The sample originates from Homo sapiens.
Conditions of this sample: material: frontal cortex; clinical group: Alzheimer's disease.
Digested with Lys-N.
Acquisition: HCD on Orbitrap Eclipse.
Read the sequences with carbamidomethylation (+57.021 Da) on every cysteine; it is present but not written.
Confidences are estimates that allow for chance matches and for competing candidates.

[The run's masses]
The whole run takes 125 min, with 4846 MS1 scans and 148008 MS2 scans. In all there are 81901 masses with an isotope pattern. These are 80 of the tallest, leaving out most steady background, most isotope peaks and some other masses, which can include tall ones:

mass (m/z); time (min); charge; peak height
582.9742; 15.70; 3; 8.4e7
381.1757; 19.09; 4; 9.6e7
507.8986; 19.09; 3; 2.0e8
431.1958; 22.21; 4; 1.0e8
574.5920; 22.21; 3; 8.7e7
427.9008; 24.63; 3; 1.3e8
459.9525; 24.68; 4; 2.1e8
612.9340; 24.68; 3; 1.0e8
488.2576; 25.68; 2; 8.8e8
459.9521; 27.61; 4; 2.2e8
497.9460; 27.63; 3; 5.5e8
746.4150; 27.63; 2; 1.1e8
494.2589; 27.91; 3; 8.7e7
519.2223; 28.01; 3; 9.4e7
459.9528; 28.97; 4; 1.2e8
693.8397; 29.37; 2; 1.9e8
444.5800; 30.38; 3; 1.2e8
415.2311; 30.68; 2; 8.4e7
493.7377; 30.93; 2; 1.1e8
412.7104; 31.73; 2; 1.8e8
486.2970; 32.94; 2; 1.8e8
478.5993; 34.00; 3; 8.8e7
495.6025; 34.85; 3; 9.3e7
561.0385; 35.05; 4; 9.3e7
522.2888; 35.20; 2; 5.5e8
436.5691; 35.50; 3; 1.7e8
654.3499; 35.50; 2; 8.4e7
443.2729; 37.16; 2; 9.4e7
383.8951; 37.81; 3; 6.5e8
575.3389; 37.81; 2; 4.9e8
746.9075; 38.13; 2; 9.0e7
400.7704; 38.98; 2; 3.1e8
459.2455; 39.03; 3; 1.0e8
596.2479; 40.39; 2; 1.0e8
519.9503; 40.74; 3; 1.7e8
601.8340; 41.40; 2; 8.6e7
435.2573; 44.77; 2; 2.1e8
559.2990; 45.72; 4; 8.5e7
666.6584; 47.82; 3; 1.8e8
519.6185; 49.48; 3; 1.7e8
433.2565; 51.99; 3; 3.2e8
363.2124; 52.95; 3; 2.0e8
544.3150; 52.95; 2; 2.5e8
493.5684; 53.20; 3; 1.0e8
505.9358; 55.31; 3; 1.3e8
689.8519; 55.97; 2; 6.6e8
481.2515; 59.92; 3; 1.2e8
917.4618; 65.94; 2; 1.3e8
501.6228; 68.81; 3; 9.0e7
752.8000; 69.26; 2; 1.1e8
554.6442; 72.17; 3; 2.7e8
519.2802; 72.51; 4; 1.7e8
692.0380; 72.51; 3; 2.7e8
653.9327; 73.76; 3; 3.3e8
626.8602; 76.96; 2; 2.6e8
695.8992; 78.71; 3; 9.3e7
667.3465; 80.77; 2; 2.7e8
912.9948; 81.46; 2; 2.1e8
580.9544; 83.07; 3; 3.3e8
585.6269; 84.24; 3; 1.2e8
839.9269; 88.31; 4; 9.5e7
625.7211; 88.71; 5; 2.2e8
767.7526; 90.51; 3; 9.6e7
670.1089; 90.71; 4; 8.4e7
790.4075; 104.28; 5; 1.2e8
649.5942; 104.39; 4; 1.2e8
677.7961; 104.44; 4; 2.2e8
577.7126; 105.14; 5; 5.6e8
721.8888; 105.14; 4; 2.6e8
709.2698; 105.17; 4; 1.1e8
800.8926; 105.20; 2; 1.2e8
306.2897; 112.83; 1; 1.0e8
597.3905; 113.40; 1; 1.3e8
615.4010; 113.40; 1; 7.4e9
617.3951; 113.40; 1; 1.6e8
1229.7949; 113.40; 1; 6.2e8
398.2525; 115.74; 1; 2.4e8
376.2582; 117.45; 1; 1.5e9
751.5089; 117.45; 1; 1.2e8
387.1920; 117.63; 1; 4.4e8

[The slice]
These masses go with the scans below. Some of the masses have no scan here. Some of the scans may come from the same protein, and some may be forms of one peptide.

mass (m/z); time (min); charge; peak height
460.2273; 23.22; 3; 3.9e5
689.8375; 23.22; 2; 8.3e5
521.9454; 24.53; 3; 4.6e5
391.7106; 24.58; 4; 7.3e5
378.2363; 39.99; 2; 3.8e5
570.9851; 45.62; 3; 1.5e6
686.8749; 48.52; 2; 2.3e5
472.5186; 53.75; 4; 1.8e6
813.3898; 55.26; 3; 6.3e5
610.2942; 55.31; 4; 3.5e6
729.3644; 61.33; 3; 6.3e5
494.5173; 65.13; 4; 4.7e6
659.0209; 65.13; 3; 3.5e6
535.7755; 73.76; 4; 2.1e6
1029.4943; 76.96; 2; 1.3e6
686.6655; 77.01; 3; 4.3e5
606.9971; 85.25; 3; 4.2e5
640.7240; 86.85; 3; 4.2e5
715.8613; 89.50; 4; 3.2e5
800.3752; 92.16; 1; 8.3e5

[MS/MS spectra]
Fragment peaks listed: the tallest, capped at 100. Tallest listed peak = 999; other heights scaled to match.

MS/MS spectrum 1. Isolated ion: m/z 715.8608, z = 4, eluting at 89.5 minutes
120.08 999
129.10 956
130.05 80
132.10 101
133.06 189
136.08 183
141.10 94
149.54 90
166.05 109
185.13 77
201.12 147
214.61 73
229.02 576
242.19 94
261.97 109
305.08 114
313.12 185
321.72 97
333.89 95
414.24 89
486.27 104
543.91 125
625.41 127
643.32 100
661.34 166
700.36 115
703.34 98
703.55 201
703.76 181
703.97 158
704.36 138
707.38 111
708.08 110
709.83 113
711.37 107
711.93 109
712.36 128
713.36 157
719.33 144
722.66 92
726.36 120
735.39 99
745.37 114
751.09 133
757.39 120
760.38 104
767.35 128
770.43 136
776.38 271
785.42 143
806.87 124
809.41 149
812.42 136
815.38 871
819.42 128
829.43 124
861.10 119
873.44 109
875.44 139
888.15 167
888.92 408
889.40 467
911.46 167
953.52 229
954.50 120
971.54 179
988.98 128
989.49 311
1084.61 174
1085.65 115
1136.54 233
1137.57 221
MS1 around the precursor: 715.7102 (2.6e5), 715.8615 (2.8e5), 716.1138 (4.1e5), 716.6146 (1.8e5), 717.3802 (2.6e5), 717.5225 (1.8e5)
Proposed peptides:
#1 KLIAQACVSIFPDSGHFNVDNIRVC (prob. 99%)
Marked peaks: 661.34 is y5; 776.38 is y6 +D; 875.44 is y7 +V; 989.49 is y8 +N; 1136.54 is y9 +F; 815.38 is y14 2+; 543.91 is y14 3+; 888.92 is y15 2+ +F; 988.98 is y17 2+ +SI; 911.46 is y24 3+; 242.19 is b2 +KL; 625.41 is b6; 785.42 is b7 +C; 971.54 is b9 +VS; 486.27 is b9 2+; 1084.61 is b10 +I; 806.87 is y14-NH3 2+; 953.52 is b9-H2O; 954.50 is b9-NH3; 757.39 is b14-NH3 2+; 711.37 is parent-H2O 4+; 185.13 is IA internal; 201.12 is SI internal; 120.08 is F immonium

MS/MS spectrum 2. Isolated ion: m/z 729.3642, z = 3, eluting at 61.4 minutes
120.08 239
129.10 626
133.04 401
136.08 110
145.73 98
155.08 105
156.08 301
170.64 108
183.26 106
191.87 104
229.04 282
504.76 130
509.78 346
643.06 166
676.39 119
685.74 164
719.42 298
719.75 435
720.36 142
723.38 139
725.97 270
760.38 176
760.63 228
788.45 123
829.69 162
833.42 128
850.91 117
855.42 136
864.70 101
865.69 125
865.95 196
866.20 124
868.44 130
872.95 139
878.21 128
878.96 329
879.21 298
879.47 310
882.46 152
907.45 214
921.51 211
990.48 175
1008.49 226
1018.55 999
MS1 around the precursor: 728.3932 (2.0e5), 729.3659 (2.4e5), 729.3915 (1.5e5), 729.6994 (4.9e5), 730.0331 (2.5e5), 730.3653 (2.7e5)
Proposed peptides:
#1 KQITSYGETCPGLEQYAIK (prob. 60%)
#2 something unlisted (prob. 40%)
Marked peaks: 921.51 is y8; 1018.55 is y9 +P; 509.78 is y9 2+; 907.45 is b8; 1008.49 is b9 +T; 504.76 is b9 2+; 129.10 is y1-H2O; 120.08 is b2-H2O 2+; 990.48 is b9-H2O; 133.04 is C(cam) immonium; 136.08 is Y immonium

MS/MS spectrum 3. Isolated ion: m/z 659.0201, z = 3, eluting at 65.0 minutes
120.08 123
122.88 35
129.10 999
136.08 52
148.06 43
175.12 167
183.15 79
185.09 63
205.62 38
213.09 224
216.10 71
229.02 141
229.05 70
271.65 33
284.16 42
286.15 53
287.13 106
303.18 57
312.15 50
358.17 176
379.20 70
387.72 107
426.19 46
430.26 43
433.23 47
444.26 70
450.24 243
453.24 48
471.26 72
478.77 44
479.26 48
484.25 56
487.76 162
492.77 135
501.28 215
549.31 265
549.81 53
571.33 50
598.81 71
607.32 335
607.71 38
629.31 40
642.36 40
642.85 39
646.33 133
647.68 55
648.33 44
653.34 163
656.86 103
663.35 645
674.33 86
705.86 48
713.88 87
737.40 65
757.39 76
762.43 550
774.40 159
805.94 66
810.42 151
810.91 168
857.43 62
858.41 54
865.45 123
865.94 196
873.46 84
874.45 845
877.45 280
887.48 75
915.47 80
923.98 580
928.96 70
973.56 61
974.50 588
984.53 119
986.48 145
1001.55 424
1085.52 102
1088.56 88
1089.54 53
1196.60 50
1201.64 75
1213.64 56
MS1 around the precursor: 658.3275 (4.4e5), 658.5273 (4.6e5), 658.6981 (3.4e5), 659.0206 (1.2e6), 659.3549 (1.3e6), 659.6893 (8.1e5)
Proposed peptides:
#1 KVQFRDLNPDVNVFQR (prob. 99%)
Marked peaks: 175.12 is y1 +R; 303.18 is y2 +Q; 450.24 is y3 +F; 549.31 is y4 +V; 663.35 is y5 +N; 762.43 is y6 +V; 877.45 is y7 +D; 974.50 is y8 +P; 487.76 is y8 2+; 1088.56 is y9 +N; 810.42 is y13 2+; 874.45 is y14 2+ +Q; 923.98 is y15 2+ +V; 387.72 is b6 2+; 444.26 is b7 2+ +L; 1001.55 is b8 +N; 501.28 is b8 2+; 549.81 is b9 2+ +P; 1213.64 is b10 +D; 607.32 is b10 2+; 656.86 is b11 2+ +V; 713.88 is b12 2+ +N; 286.15 is y2-NH3; 646.33 is y5-NH3; 865.94 is y14-NH3 2+; 915.47 is y15-NH3 2+; 757.39 is b6-NH3; 984.53 is b8-NH3; 492.77 is b8-NH3 2+; 1196.60 is b10-NH3; 598.81 is b10-NH3 2+; 973.56 is a8; 653.34 is parent-NH3 3+; 185.09 is PD-CO internal; 213.09 is PD internal; 312.15 is PDV internal; 120.08 is F immonium; 810.91 is y13 2+ M+1

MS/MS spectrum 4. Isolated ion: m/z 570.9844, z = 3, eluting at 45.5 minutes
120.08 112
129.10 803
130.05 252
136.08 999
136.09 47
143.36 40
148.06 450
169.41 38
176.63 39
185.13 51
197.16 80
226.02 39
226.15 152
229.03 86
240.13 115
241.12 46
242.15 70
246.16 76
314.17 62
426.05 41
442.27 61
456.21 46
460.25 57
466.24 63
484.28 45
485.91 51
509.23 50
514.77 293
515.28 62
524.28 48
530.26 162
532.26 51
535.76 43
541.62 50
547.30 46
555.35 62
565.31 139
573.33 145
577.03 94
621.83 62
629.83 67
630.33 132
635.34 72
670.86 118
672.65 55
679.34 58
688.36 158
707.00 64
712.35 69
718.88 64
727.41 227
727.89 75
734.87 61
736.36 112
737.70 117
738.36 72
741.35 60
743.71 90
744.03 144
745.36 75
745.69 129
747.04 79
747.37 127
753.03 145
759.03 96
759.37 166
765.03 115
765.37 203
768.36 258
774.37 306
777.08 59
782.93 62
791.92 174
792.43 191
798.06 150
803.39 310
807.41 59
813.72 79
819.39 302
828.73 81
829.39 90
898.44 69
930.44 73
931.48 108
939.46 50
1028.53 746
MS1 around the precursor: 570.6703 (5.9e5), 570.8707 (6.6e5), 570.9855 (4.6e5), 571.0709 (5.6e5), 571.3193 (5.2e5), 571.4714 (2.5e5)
Proposed peptides:
#1 KELALQPKDDIVDRA (prob. 99%)
Marked peaks: 246.16 is y2 +RA; 460.25 is y4 +VD; 573.33 is y5 +I; 688.36 is y6 +D; 803.39 is y7 +D; 931.48 is y8 +K; 466.24 is y8 2+; 1028.53 is y9 +P; 514.77 is y9 2+; 635.34 is y11 2+ +LQ; 670.86 is y12 2+ +A; 727.41 is y13 2+ +L; 791.92 is y14 2+ +E; 442.27 is b4; 555.35 is b5 +L; 718.88 is y13-NH3 2+; 782.93 is y14-H2O 2+; 240.13 is b2-H2O; 241.12 is b2-NH3; 565.31 is parent-NH3 3+; 314.17 is ELA internal

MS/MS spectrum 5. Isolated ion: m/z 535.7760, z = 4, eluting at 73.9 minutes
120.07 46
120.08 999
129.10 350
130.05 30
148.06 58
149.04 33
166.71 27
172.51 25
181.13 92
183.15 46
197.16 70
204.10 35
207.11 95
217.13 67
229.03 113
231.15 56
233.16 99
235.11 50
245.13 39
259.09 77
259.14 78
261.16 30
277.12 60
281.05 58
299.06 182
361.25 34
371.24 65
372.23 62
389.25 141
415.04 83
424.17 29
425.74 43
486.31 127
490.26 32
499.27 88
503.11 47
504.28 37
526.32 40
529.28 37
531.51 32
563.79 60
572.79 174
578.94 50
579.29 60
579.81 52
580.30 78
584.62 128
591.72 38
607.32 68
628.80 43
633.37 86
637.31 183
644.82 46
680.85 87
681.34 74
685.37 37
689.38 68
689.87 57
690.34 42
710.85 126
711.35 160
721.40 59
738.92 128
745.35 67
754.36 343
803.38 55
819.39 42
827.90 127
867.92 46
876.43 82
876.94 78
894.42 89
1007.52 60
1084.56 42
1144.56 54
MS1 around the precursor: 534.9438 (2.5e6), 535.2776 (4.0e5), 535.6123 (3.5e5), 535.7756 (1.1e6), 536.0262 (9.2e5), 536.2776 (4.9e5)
Proposed peptides:
#1 KFLPFSFEHIREGKFEE (prob. 99%)
Marked peaks: 148.06 is y1 +E; 424.17 is y3 +FE; 894.42 is y7; 1007.52 is y8 +I; 1144.56 is y9 +H; 572.79 is y9 2+; 637.31 is y10 2+ +E; 710.85 is y11 2+ +F; 754.36 is y12 2+ +S; 827.90 is y13 2+ +F; 876.43 is y14 2+ +P; 584.62 is y14 3+; 389.25 is b3 +KFL; 486.31 is b4 +P; 633.37 is b5 +F; 130.05 is y1-H2O; 259.09 is y2-H2O; 563.79 is y9-H2O 2+; 628.80 is y10-NH3 2+; 745.35 is y12-H2O 2+; 819.39 is y13-NH3 2+; 867.92 is y14-NH3 2+; 259.14 is b2-NH3; 371.24 is b3-H2O; 372.23 is b3-NH3; 361.25 is a3; 531.51 is parent-NH3 4+; 207.11 is FS-CO internal; 217.13 is PF-CO internal; 235.11 is FS internal; 245.13 is PF internal; 277.12 is FE internal; 120.08 is F immonium; 711.35 is y11 2+ M+1

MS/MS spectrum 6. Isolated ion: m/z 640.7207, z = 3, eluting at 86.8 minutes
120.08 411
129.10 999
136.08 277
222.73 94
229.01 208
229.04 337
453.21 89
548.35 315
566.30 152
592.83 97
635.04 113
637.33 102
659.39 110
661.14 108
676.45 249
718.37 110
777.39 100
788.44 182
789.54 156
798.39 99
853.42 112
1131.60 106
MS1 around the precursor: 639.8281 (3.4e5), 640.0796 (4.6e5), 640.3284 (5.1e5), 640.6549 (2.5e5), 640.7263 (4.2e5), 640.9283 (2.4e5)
Proposed peptides:
#1 KRNFLELTELKFILR (prob. 90%)
Marked peaks: 548.35 is y4; 676.45 is y5 +K; 789.54 is y6 +L; 659.39 is b5; 788.44 is b6 +E; 1131.60 is b9 +LTE; 635.04 is parent-NH3 3+; 120.08 is F immonium

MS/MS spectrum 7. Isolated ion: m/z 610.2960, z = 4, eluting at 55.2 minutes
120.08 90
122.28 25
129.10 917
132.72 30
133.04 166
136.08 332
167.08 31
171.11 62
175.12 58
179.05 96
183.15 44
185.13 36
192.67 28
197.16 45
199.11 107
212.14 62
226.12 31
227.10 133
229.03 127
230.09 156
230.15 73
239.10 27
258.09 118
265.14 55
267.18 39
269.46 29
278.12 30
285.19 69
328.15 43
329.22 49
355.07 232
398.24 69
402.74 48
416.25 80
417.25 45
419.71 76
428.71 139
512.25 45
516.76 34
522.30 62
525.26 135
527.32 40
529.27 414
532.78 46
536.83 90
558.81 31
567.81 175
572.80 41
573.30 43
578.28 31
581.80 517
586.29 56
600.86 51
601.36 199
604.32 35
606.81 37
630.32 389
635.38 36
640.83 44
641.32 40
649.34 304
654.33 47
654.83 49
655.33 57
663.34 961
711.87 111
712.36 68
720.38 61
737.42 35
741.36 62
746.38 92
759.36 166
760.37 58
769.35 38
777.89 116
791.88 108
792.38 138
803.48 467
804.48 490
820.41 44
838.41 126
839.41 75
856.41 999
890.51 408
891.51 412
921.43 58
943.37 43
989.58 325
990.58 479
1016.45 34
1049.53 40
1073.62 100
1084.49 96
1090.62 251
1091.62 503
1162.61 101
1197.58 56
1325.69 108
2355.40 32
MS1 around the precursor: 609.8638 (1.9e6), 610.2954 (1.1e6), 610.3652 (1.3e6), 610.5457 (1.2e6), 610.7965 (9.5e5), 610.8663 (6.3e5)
Proposed peptides:
#1 KICEGFRASLYPCPETPQER (prob. 90%)
Marked peaks: 175.12 is y1 +R; 529.27 is y4 +PQE; 265.14 is y4 2+; 630.32 is y5 +T; 759.36 is y6 +E; 856.41 is y7 +P; 428.71 is y7 2+; 1016.45 is y8 +C; 1049.53 is b9; 525.26 is b9 2+; 1162.61 is b10 +L; 581.80 is b10 2+; 1325.69 is b11 +Y; 663.34 is b11 2+; 711.87 is b12 2+ +P; 791.88 is b13 2+ +C; 512.25 is y4-NH3; 741.36 is y6-H2O; 838.41 is y7-H2O; 419.71 is y7-H2O 2+; 572.80 is b10-H2O 2+; 573.30 is b10-NH3 2+; 654.33 is b11-H2O 2+; 654.83 is b11-NH3 2+; 328.15 is PET internal; 120.08 is F immonium; 133.04 is C(cam) immonium; 136.08 is Y immonium; 655.33 is b11-NH3 2+ M+1; 792.38 is b13 2+ M+1
Likely co-fragmented peptide: KTVSPALISRF, charge 2, m/z 609.86; its peaks: 230.15 is b2; 329.22 is b3; 416.25 is b4; 522.30 is y4; 803.48 is y7; 890.51 is y8; 989.58 is y9; 1090.62 is y10

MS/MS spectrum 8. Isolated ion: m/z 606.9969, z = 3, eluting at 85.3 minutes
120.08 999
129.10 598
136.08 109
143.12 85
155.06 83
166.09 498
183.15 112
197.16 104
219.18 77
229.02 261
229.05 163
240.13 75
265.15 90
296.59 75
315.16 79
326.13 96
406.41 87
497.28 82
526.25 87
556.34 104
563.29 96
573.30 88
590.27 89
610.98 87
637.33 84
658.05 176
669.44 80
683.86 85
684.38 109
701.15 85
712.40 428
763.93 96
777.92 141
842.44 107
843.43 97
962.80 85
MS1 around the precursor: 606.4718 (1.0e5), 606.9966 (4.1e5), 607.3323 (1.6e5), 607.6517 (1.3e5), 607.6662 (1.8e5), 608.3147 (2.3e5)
Proposed peptides:
#1 KILGSGISSSSVLHGMVF (prob. 90%)
Marked peaks: 166.09 is y1 +F; 265.15 is y2 +V; 590.27 is y5 +HGM; 556.34 is b6; 712.40 is b15 2+; 777.92 is b16 2+ +M; 315.16 is LGSG internal; 326.13 is HGM internal; 120.08 is F immonium

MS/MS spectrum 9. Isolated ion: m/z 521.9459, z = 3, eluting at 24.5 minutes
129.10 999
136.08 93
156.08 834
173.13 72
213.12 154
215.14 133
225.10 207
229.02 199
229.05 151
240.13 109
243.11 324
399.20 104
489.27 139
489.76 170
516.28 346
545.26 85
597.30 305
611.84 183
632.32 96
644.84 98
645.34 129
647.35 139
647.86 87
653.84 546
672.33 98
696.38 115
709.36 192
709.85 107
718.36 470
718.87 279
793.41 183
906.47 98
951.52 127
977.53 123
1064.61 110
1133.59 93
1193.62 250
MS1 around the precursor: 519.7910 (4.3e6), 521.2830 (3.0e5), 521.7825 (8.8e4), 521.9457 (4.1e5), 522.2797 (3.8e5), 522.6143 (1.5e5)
Proposed peptides:
#1 KELSEALTRHGVSH (prob. 99%)
Marked peaks: 156.08 is y1 +H; 243.11 is y2 +S; 399.20 is y4 +GV; 793.41 is y7 +TRH; 977.53 is y9 +AL; 489.27 is y9 2+; 1193.62 is y11 +SE; 597.30 is y11 2+; 653.84 is y12 2+ +L; 718.36 is y13 2+ +E; 611.84 is b11 2+; 225.10 is y2-H2O; 644.84 is y12-H2O 2+; 645.34 is y12-NH3 2+; 709.36 is y13-H2O 2+; 709.85 is y13-NH3 2+; 240.13 is b2-H2O; 696.38 is b13-NH3 2+; 516.28 is parent-NH3 3+; 215.14 is LT internal

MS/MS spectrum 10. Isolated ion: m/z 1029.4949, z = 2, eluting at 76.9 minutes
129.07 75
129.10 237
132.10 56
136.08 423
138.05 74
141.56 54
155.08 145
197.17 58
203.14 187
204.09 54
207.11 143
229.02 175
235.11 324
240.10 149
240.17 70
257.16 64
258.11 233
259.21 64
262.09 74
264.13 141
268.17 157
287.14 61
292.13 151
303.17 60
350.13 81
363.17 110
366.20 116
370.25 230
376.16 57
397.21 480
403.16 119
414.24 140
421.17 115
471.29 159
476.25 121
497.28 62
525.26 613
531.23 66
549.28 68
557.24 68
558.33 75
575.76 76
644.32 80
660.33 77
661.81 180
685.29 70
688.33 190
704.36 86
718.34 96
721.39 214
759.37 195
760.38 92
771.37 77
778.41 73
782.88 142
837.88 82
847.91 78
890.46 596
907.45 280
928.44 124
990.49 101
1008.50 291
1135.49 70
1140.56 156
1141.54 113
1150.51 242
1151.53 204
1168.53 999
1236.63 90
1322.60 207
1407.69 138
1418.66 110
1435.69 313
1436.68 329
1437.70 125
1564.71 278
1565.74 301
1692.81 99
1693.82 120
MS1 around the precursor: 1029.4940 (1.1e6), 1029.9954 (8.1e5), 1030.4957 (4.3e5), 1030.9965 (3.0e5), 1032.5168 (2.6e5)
Proposed peptides:
#1 KQITSYGETCPGLEQYAI (prob. 99%)
Marked peaks: 132.10 is y1 +I; 203.14 is y2 +A; 366.20 is y3 +Y; 890.46 is y8; 1151.53 is y10 +TC; 257.16 is b2 +KQ; 370.25 is b3 +I; 471.29 is b4 +T; 558.33 is b5 +S; 721.39 is b6 +Y; 778.41 is b7 +G; 907.45 is b8 +E; 1008.50 is b9 +T; 1168.53 is b10 +C; 1322.60 is b12 +PG; 661.81 is b12 2+; 1435.69 is b13 +L; 718.34 is b13 2+; 1564.71 is b14 +E; 782.88 is b14 2+; 1692.81 is b15 +Q; 928.44 is b16 2+ +Y; 476.25 is y4-H2O; 704.36 is b6-NH3; 990.49 is b9-H2O; 1150.51 is b10-H2O; 575.76 is b10-H2O 2+; 1418.66 is b13-NH3; 837.88 is b15-H2O 2+; 1407.69 is a13; 155.08 is PG internal; 207.11 is YA-CO internal; 235.11 is YA internal; 240.10 is EQ-H2O internal; 258.11 is EQ internal; 262.09 is TC internal; 264.13 is QY-CO internal; 268.17 is PGL internal; 292.13 is QY internal; 350.13 is YGE internal; 363.17 is QYA internal; 397.21 is PGLE internal; 421.17 is EQY internal; 525.26 is PGLEQ internal; 688.33 is PGLEQY internal; 136.08 is Y immonium; 1436.68 is b13 M+1; 1693.82 is b15 M+1

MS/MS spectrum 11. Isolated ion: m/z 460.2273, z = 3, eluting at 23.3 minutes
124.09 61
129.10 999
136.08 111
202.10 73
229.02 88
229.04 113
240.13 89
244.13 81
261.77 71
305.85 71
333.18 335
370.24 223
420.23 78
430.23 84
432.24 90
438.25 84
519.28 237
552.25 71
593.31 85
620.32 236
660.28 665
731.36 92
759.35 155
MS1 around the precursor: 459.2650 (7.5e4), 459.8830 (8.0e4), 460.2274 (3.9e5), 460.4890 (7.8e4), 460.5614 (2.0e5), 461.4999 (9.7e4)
Proposed peptides:
#1 KETEGDVTSVKDA (prob. 90%)
Marked peaks: 333.18 is y3 +KDA; 432.24 is y4 +V; 519.28 is y5 +S; 620.32 is y6 +T; 660.28 is b6; 759.35 is b7 +V; 240.13 is b2-H2O; 731.36 is a7; 244.13 is KD internal

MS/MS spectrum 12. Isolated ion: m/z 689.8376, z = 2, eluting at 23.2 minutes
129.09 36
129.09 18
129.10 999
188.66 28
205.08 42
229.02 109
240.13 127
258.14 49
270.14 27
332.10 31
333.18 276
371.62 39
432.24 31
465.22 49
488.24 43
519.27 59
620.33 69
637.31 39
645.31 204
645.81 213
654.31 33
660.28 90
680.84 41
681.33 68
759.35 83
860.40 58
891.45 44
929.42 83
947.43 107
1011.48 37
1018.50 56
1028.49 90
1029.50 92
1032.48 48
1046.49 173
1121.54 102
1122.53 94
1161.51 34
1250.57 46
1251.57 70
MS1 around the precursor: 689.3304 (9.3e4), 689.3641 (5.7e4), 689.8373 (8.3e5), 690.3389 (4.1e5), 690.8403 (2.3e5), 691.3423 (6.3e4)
The same neutral mass as scan 11, in a different charge state and at about the same time. Recurring here: scan 11's b6, b7, y3, y4, y5 and y6.
Proposed peptides:
#1 KETEGDVTSVKDA (prob. 99%)
Marked peaks: 205.08 is y2 +DA; 333.18 is y3 +K; 432.24 is y4 +V; 519.27 is y5 +S; 620.33 is y6 +T; 891.45 is y9 +GDV; 1121.54 is y11 +TE; 1250.57 is y12 +E; 258.14 is b2 +KE; 488.24 is b4 +TE; 660.28 is b6 +GD; 759.35 is b7 +V; 860.40 is b8 +T; 947.43 is b9 +S; 1046.49 is b10 +V; 645.31 is b12 2+ +KD; 240.13 is b2-H2O; 929.42 is b9-H2O; 465.22 is b9-H2O 2+; 1028.49 is b10-H2O; 1018.50 is a10; 680.84 is parent-H2O 2+; 681.33 is parent-NH3 2+; 645.81 is b12 2+ M+1; 1029.50 is b10-H2O M+1; 1251.57 is y12 M+1

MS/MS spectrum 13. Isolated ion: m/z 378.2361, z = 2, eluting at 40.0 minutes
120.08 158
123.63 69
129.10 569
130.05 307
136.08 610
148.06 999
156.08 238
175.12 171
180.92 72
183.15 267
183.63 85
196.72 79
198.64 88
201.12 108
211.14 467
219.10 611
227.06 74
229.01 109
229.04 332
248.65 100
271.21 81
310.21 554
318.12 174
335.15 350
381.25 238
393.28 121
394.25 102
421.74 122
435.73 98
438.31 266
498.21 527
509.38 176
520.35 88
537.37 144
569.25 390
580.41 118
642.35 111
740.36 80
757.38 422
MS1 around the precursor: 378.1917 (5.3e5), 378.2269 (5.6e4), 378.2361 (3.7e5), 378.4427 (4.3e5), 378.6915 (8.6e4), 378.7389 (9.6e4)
Proposed peptides:
#1 KVPLVAE (prob. 60%)
#2 something unlisted (prob. 40%)
Marked peaks: 148.06 is y1 +E; 219.10 is y2 +A; 438.31 is b4; 537.37 is b5 +V; 130.05 is y1-H2O; 211.14 is b2-NH3; 520.35 is b5-NH3; 509.38 is a5; 310.21 is VPL internal; 381.25 is PLVA internal

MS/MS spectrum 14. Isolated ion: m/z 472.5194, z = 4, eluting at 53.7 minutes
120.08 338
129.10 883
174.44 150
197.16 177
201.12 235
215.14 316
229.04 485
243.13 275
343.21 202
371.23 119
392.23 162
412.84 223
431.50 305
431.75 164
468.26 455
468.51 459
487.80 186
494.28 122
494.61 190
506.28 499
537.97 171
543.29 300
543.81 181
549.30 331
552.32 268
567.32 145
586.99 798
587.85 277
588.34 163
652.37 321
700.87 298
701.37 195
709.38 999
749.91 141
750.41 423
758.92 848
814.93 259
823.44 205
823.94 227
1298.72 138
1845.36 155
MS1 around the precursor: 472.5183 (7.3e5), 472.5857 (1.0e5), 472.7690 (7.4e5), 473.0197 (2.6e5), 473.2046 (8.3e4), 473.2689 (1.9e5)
Proposed peptides:
#1 KLEVNEAELLRRRNF (prob. 99%)
Marked peaks: 487.80 is y7 2+; 552.32 is y8 2+ +E; 587.85 is y9 2+ +A; 392.23 is y9 3+; 652.37 is y10 2+ +E; 709.38 is y11 2+ +N; 758.92 is y12 2+ +V; 506.28 is y12 3+; 823.44 is y13 2+ +E; 549.30 is y13 3+; 586.99 is y14 3+ +L; 371.23 is b3 +KLE; 543.81 is y8-NH3 2+; 700.87 is y11-NH3 2+; 749.91 is y12-H2O 2+; 750.41 is y12-NH3 2+; 814.93 is y13-NH3 2+; 567.32 is b5-NH3; 468.26 is parent-NH3 4+; 215.14 is LE-CO internal; 243.13 is LE internal; 120.08 is F immonium; 823.94 is y13 2+ M+1

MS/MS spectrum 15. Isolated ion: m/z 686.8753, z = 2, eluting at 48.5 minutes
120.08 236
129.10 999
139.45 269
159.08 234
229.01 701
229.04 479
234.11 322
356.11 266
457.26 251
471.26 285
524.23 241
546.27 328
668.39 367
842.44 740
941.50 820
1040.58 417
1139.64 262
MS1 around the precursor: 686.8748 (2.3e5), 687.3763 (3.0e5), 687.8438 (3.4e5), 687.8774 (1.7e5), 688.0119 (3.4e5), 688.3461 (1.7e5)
Proposed peptides:
#1 KAIADTGANVVVTGG (prob. 90%)
Marked peaks: 234.11 is y3 +TGG; 842.44 is b9; 941.50 is b10 +V; 471.26 is b10 2+; 1040.58 is b11 +V; 1139.64 is b12 +V

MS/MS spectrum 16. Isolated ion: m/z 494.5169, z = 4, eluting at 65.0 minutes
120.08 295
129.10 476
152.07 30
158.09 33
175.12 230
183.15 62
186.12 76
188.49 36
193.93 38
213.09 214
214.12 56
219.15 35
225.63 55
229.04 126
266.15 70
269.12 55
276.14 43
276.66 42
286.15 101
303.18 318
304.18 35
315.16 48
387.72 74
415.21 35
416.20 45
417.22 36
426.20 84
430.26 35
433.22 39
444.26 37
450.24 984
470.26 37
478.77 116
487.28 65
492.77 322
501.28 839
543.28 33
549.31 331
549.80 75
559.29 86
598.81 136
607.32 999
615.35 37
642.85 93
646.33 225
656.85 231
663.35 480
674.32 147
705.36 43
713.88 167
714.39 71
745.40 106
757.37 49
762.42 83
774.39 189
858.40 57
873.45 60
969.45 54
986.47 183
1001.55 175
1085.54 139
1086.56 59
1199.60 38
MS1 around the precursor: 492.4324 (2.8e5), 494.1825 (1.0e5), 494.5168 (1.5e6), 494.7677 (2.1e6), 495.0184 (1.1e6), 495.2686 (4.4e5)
Same neutral mass as scan 3, in a different charge state and at about the same time. Shared peaks include scan 3's b11 2+, b12 2+, y1, y2, y3, y4, y5 and y6.
Proposed peptides:
#1 KVQFRDLNPDVNVFQR (prob. 99%)
Marked peaks: 175.12 is y1 +R; 303.18 is y2 +Q; 450.24 is y3 +F; 225.63 is y3 2+; 549.31 is y4 +V; 663.35 is y5 +N; 762.42 is y6 +V; 387.72 is b6 2+; 444.26 is b7 2+ +L; 1001.55 is b8 +N; 501.28 is b8 2+; 549.80 is b9 2+ +P; 607.32 is b10 2+ +D; 656.85 is b11 2+ +V; 713.88 is b12 2+ +N; 158.09 is y1-NH3; 286.15 is y2-NH3; 433.22 is y3-NH3; 646.33 is y5-NH3; 745.40 is y6-NH3; 492.77 is b8-NH3 2+; 598.81 is b10-NH3 2+; 705.36 is b12-NH3 2+; 186.12 is VN-CO internal; 213.09 is PD internal; 214.12 is VN internal; 276.14 is QF internal; 426.20 is NPDV internal; 120.08 is F immonium

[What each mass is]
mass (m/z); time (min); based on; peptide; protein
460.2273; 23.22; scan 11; KETEGDVTSVKDA; CCT8
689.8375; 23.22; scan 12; KETEGDVTSVKDA; CCT8
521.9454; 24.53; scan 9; KELSEALTRHGVSH; GARS1
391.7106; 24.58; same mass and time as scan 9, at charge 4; KELSEALTRHGVSH; GARS1
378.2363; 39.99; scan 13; KVPLVAE (uncertain); GARS1, if the peptide is right
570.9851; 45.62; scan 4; KELALQPKDDIVDRA; GARS1
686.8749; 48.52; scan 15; KAIADTGANVVVTGG; CCT8
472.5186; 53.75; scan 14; KLEVNEAELLRRRNF; CAVIN1
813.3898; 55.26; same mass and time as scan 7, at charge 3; KICEGFRASLYPCPETPQER; ATP6V0A1
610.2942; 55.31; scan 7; KICEGFRASLYPCPETPQER; ATP6V0A1
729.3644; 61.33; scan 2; KQITSYGETCPGLEQYAIK (uncertain); CCT8, if the peptide is right
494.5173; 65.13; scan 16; KVQFRDLNPDVNVFQR; ATP6V0A1
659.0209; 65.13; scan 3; KVQFRDLNPDVNVFQR; ATP6V0A1
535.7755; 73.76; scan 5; KFLPFSFEHIREGKFEE; ATP6V0A1
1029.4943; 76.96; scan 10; KQITSYGETCPGLEQYAI; CCT8
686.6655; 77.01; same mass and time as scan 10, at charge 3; KQITSYGETCPGLEQYAI; CCT8
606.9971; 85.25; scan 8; KILGSGISSSSVLHGMVF; CCT8
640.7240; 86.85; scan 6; KRNFLELTELKFILR; ATP6V0A1
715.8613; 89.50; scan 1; KLIAQACVSIFPDSGHFNVDNIRVC; CCT8
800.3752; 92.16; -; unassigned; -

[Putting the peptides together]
- Scans 1, 8, 10, 11, 12 and 15: 5 peptides of T-complex protein 1 subunit theta (CCT8, P50990). These scans cover residues 181-223, 225-237, 281-295 and 421-438 of its 548 residues. Scan 2 may belong here too.
- Scans 3, 5, 6, 7 and 16: 4 peptides of V-type proton ATPase 116 kDa subunit a 1 (ATP6V0A1, Q93050). These scans cover residues 34-49, 119-133, 235-254 and 821-837 of its 837 residues.
- Scans 4 and 9: 2 peptides of Glycine--tRNA ligase (GARS1, P41250). These scans cover residues 108-122 and 632-645 of its 739 residues. Scan 13 may belong here too.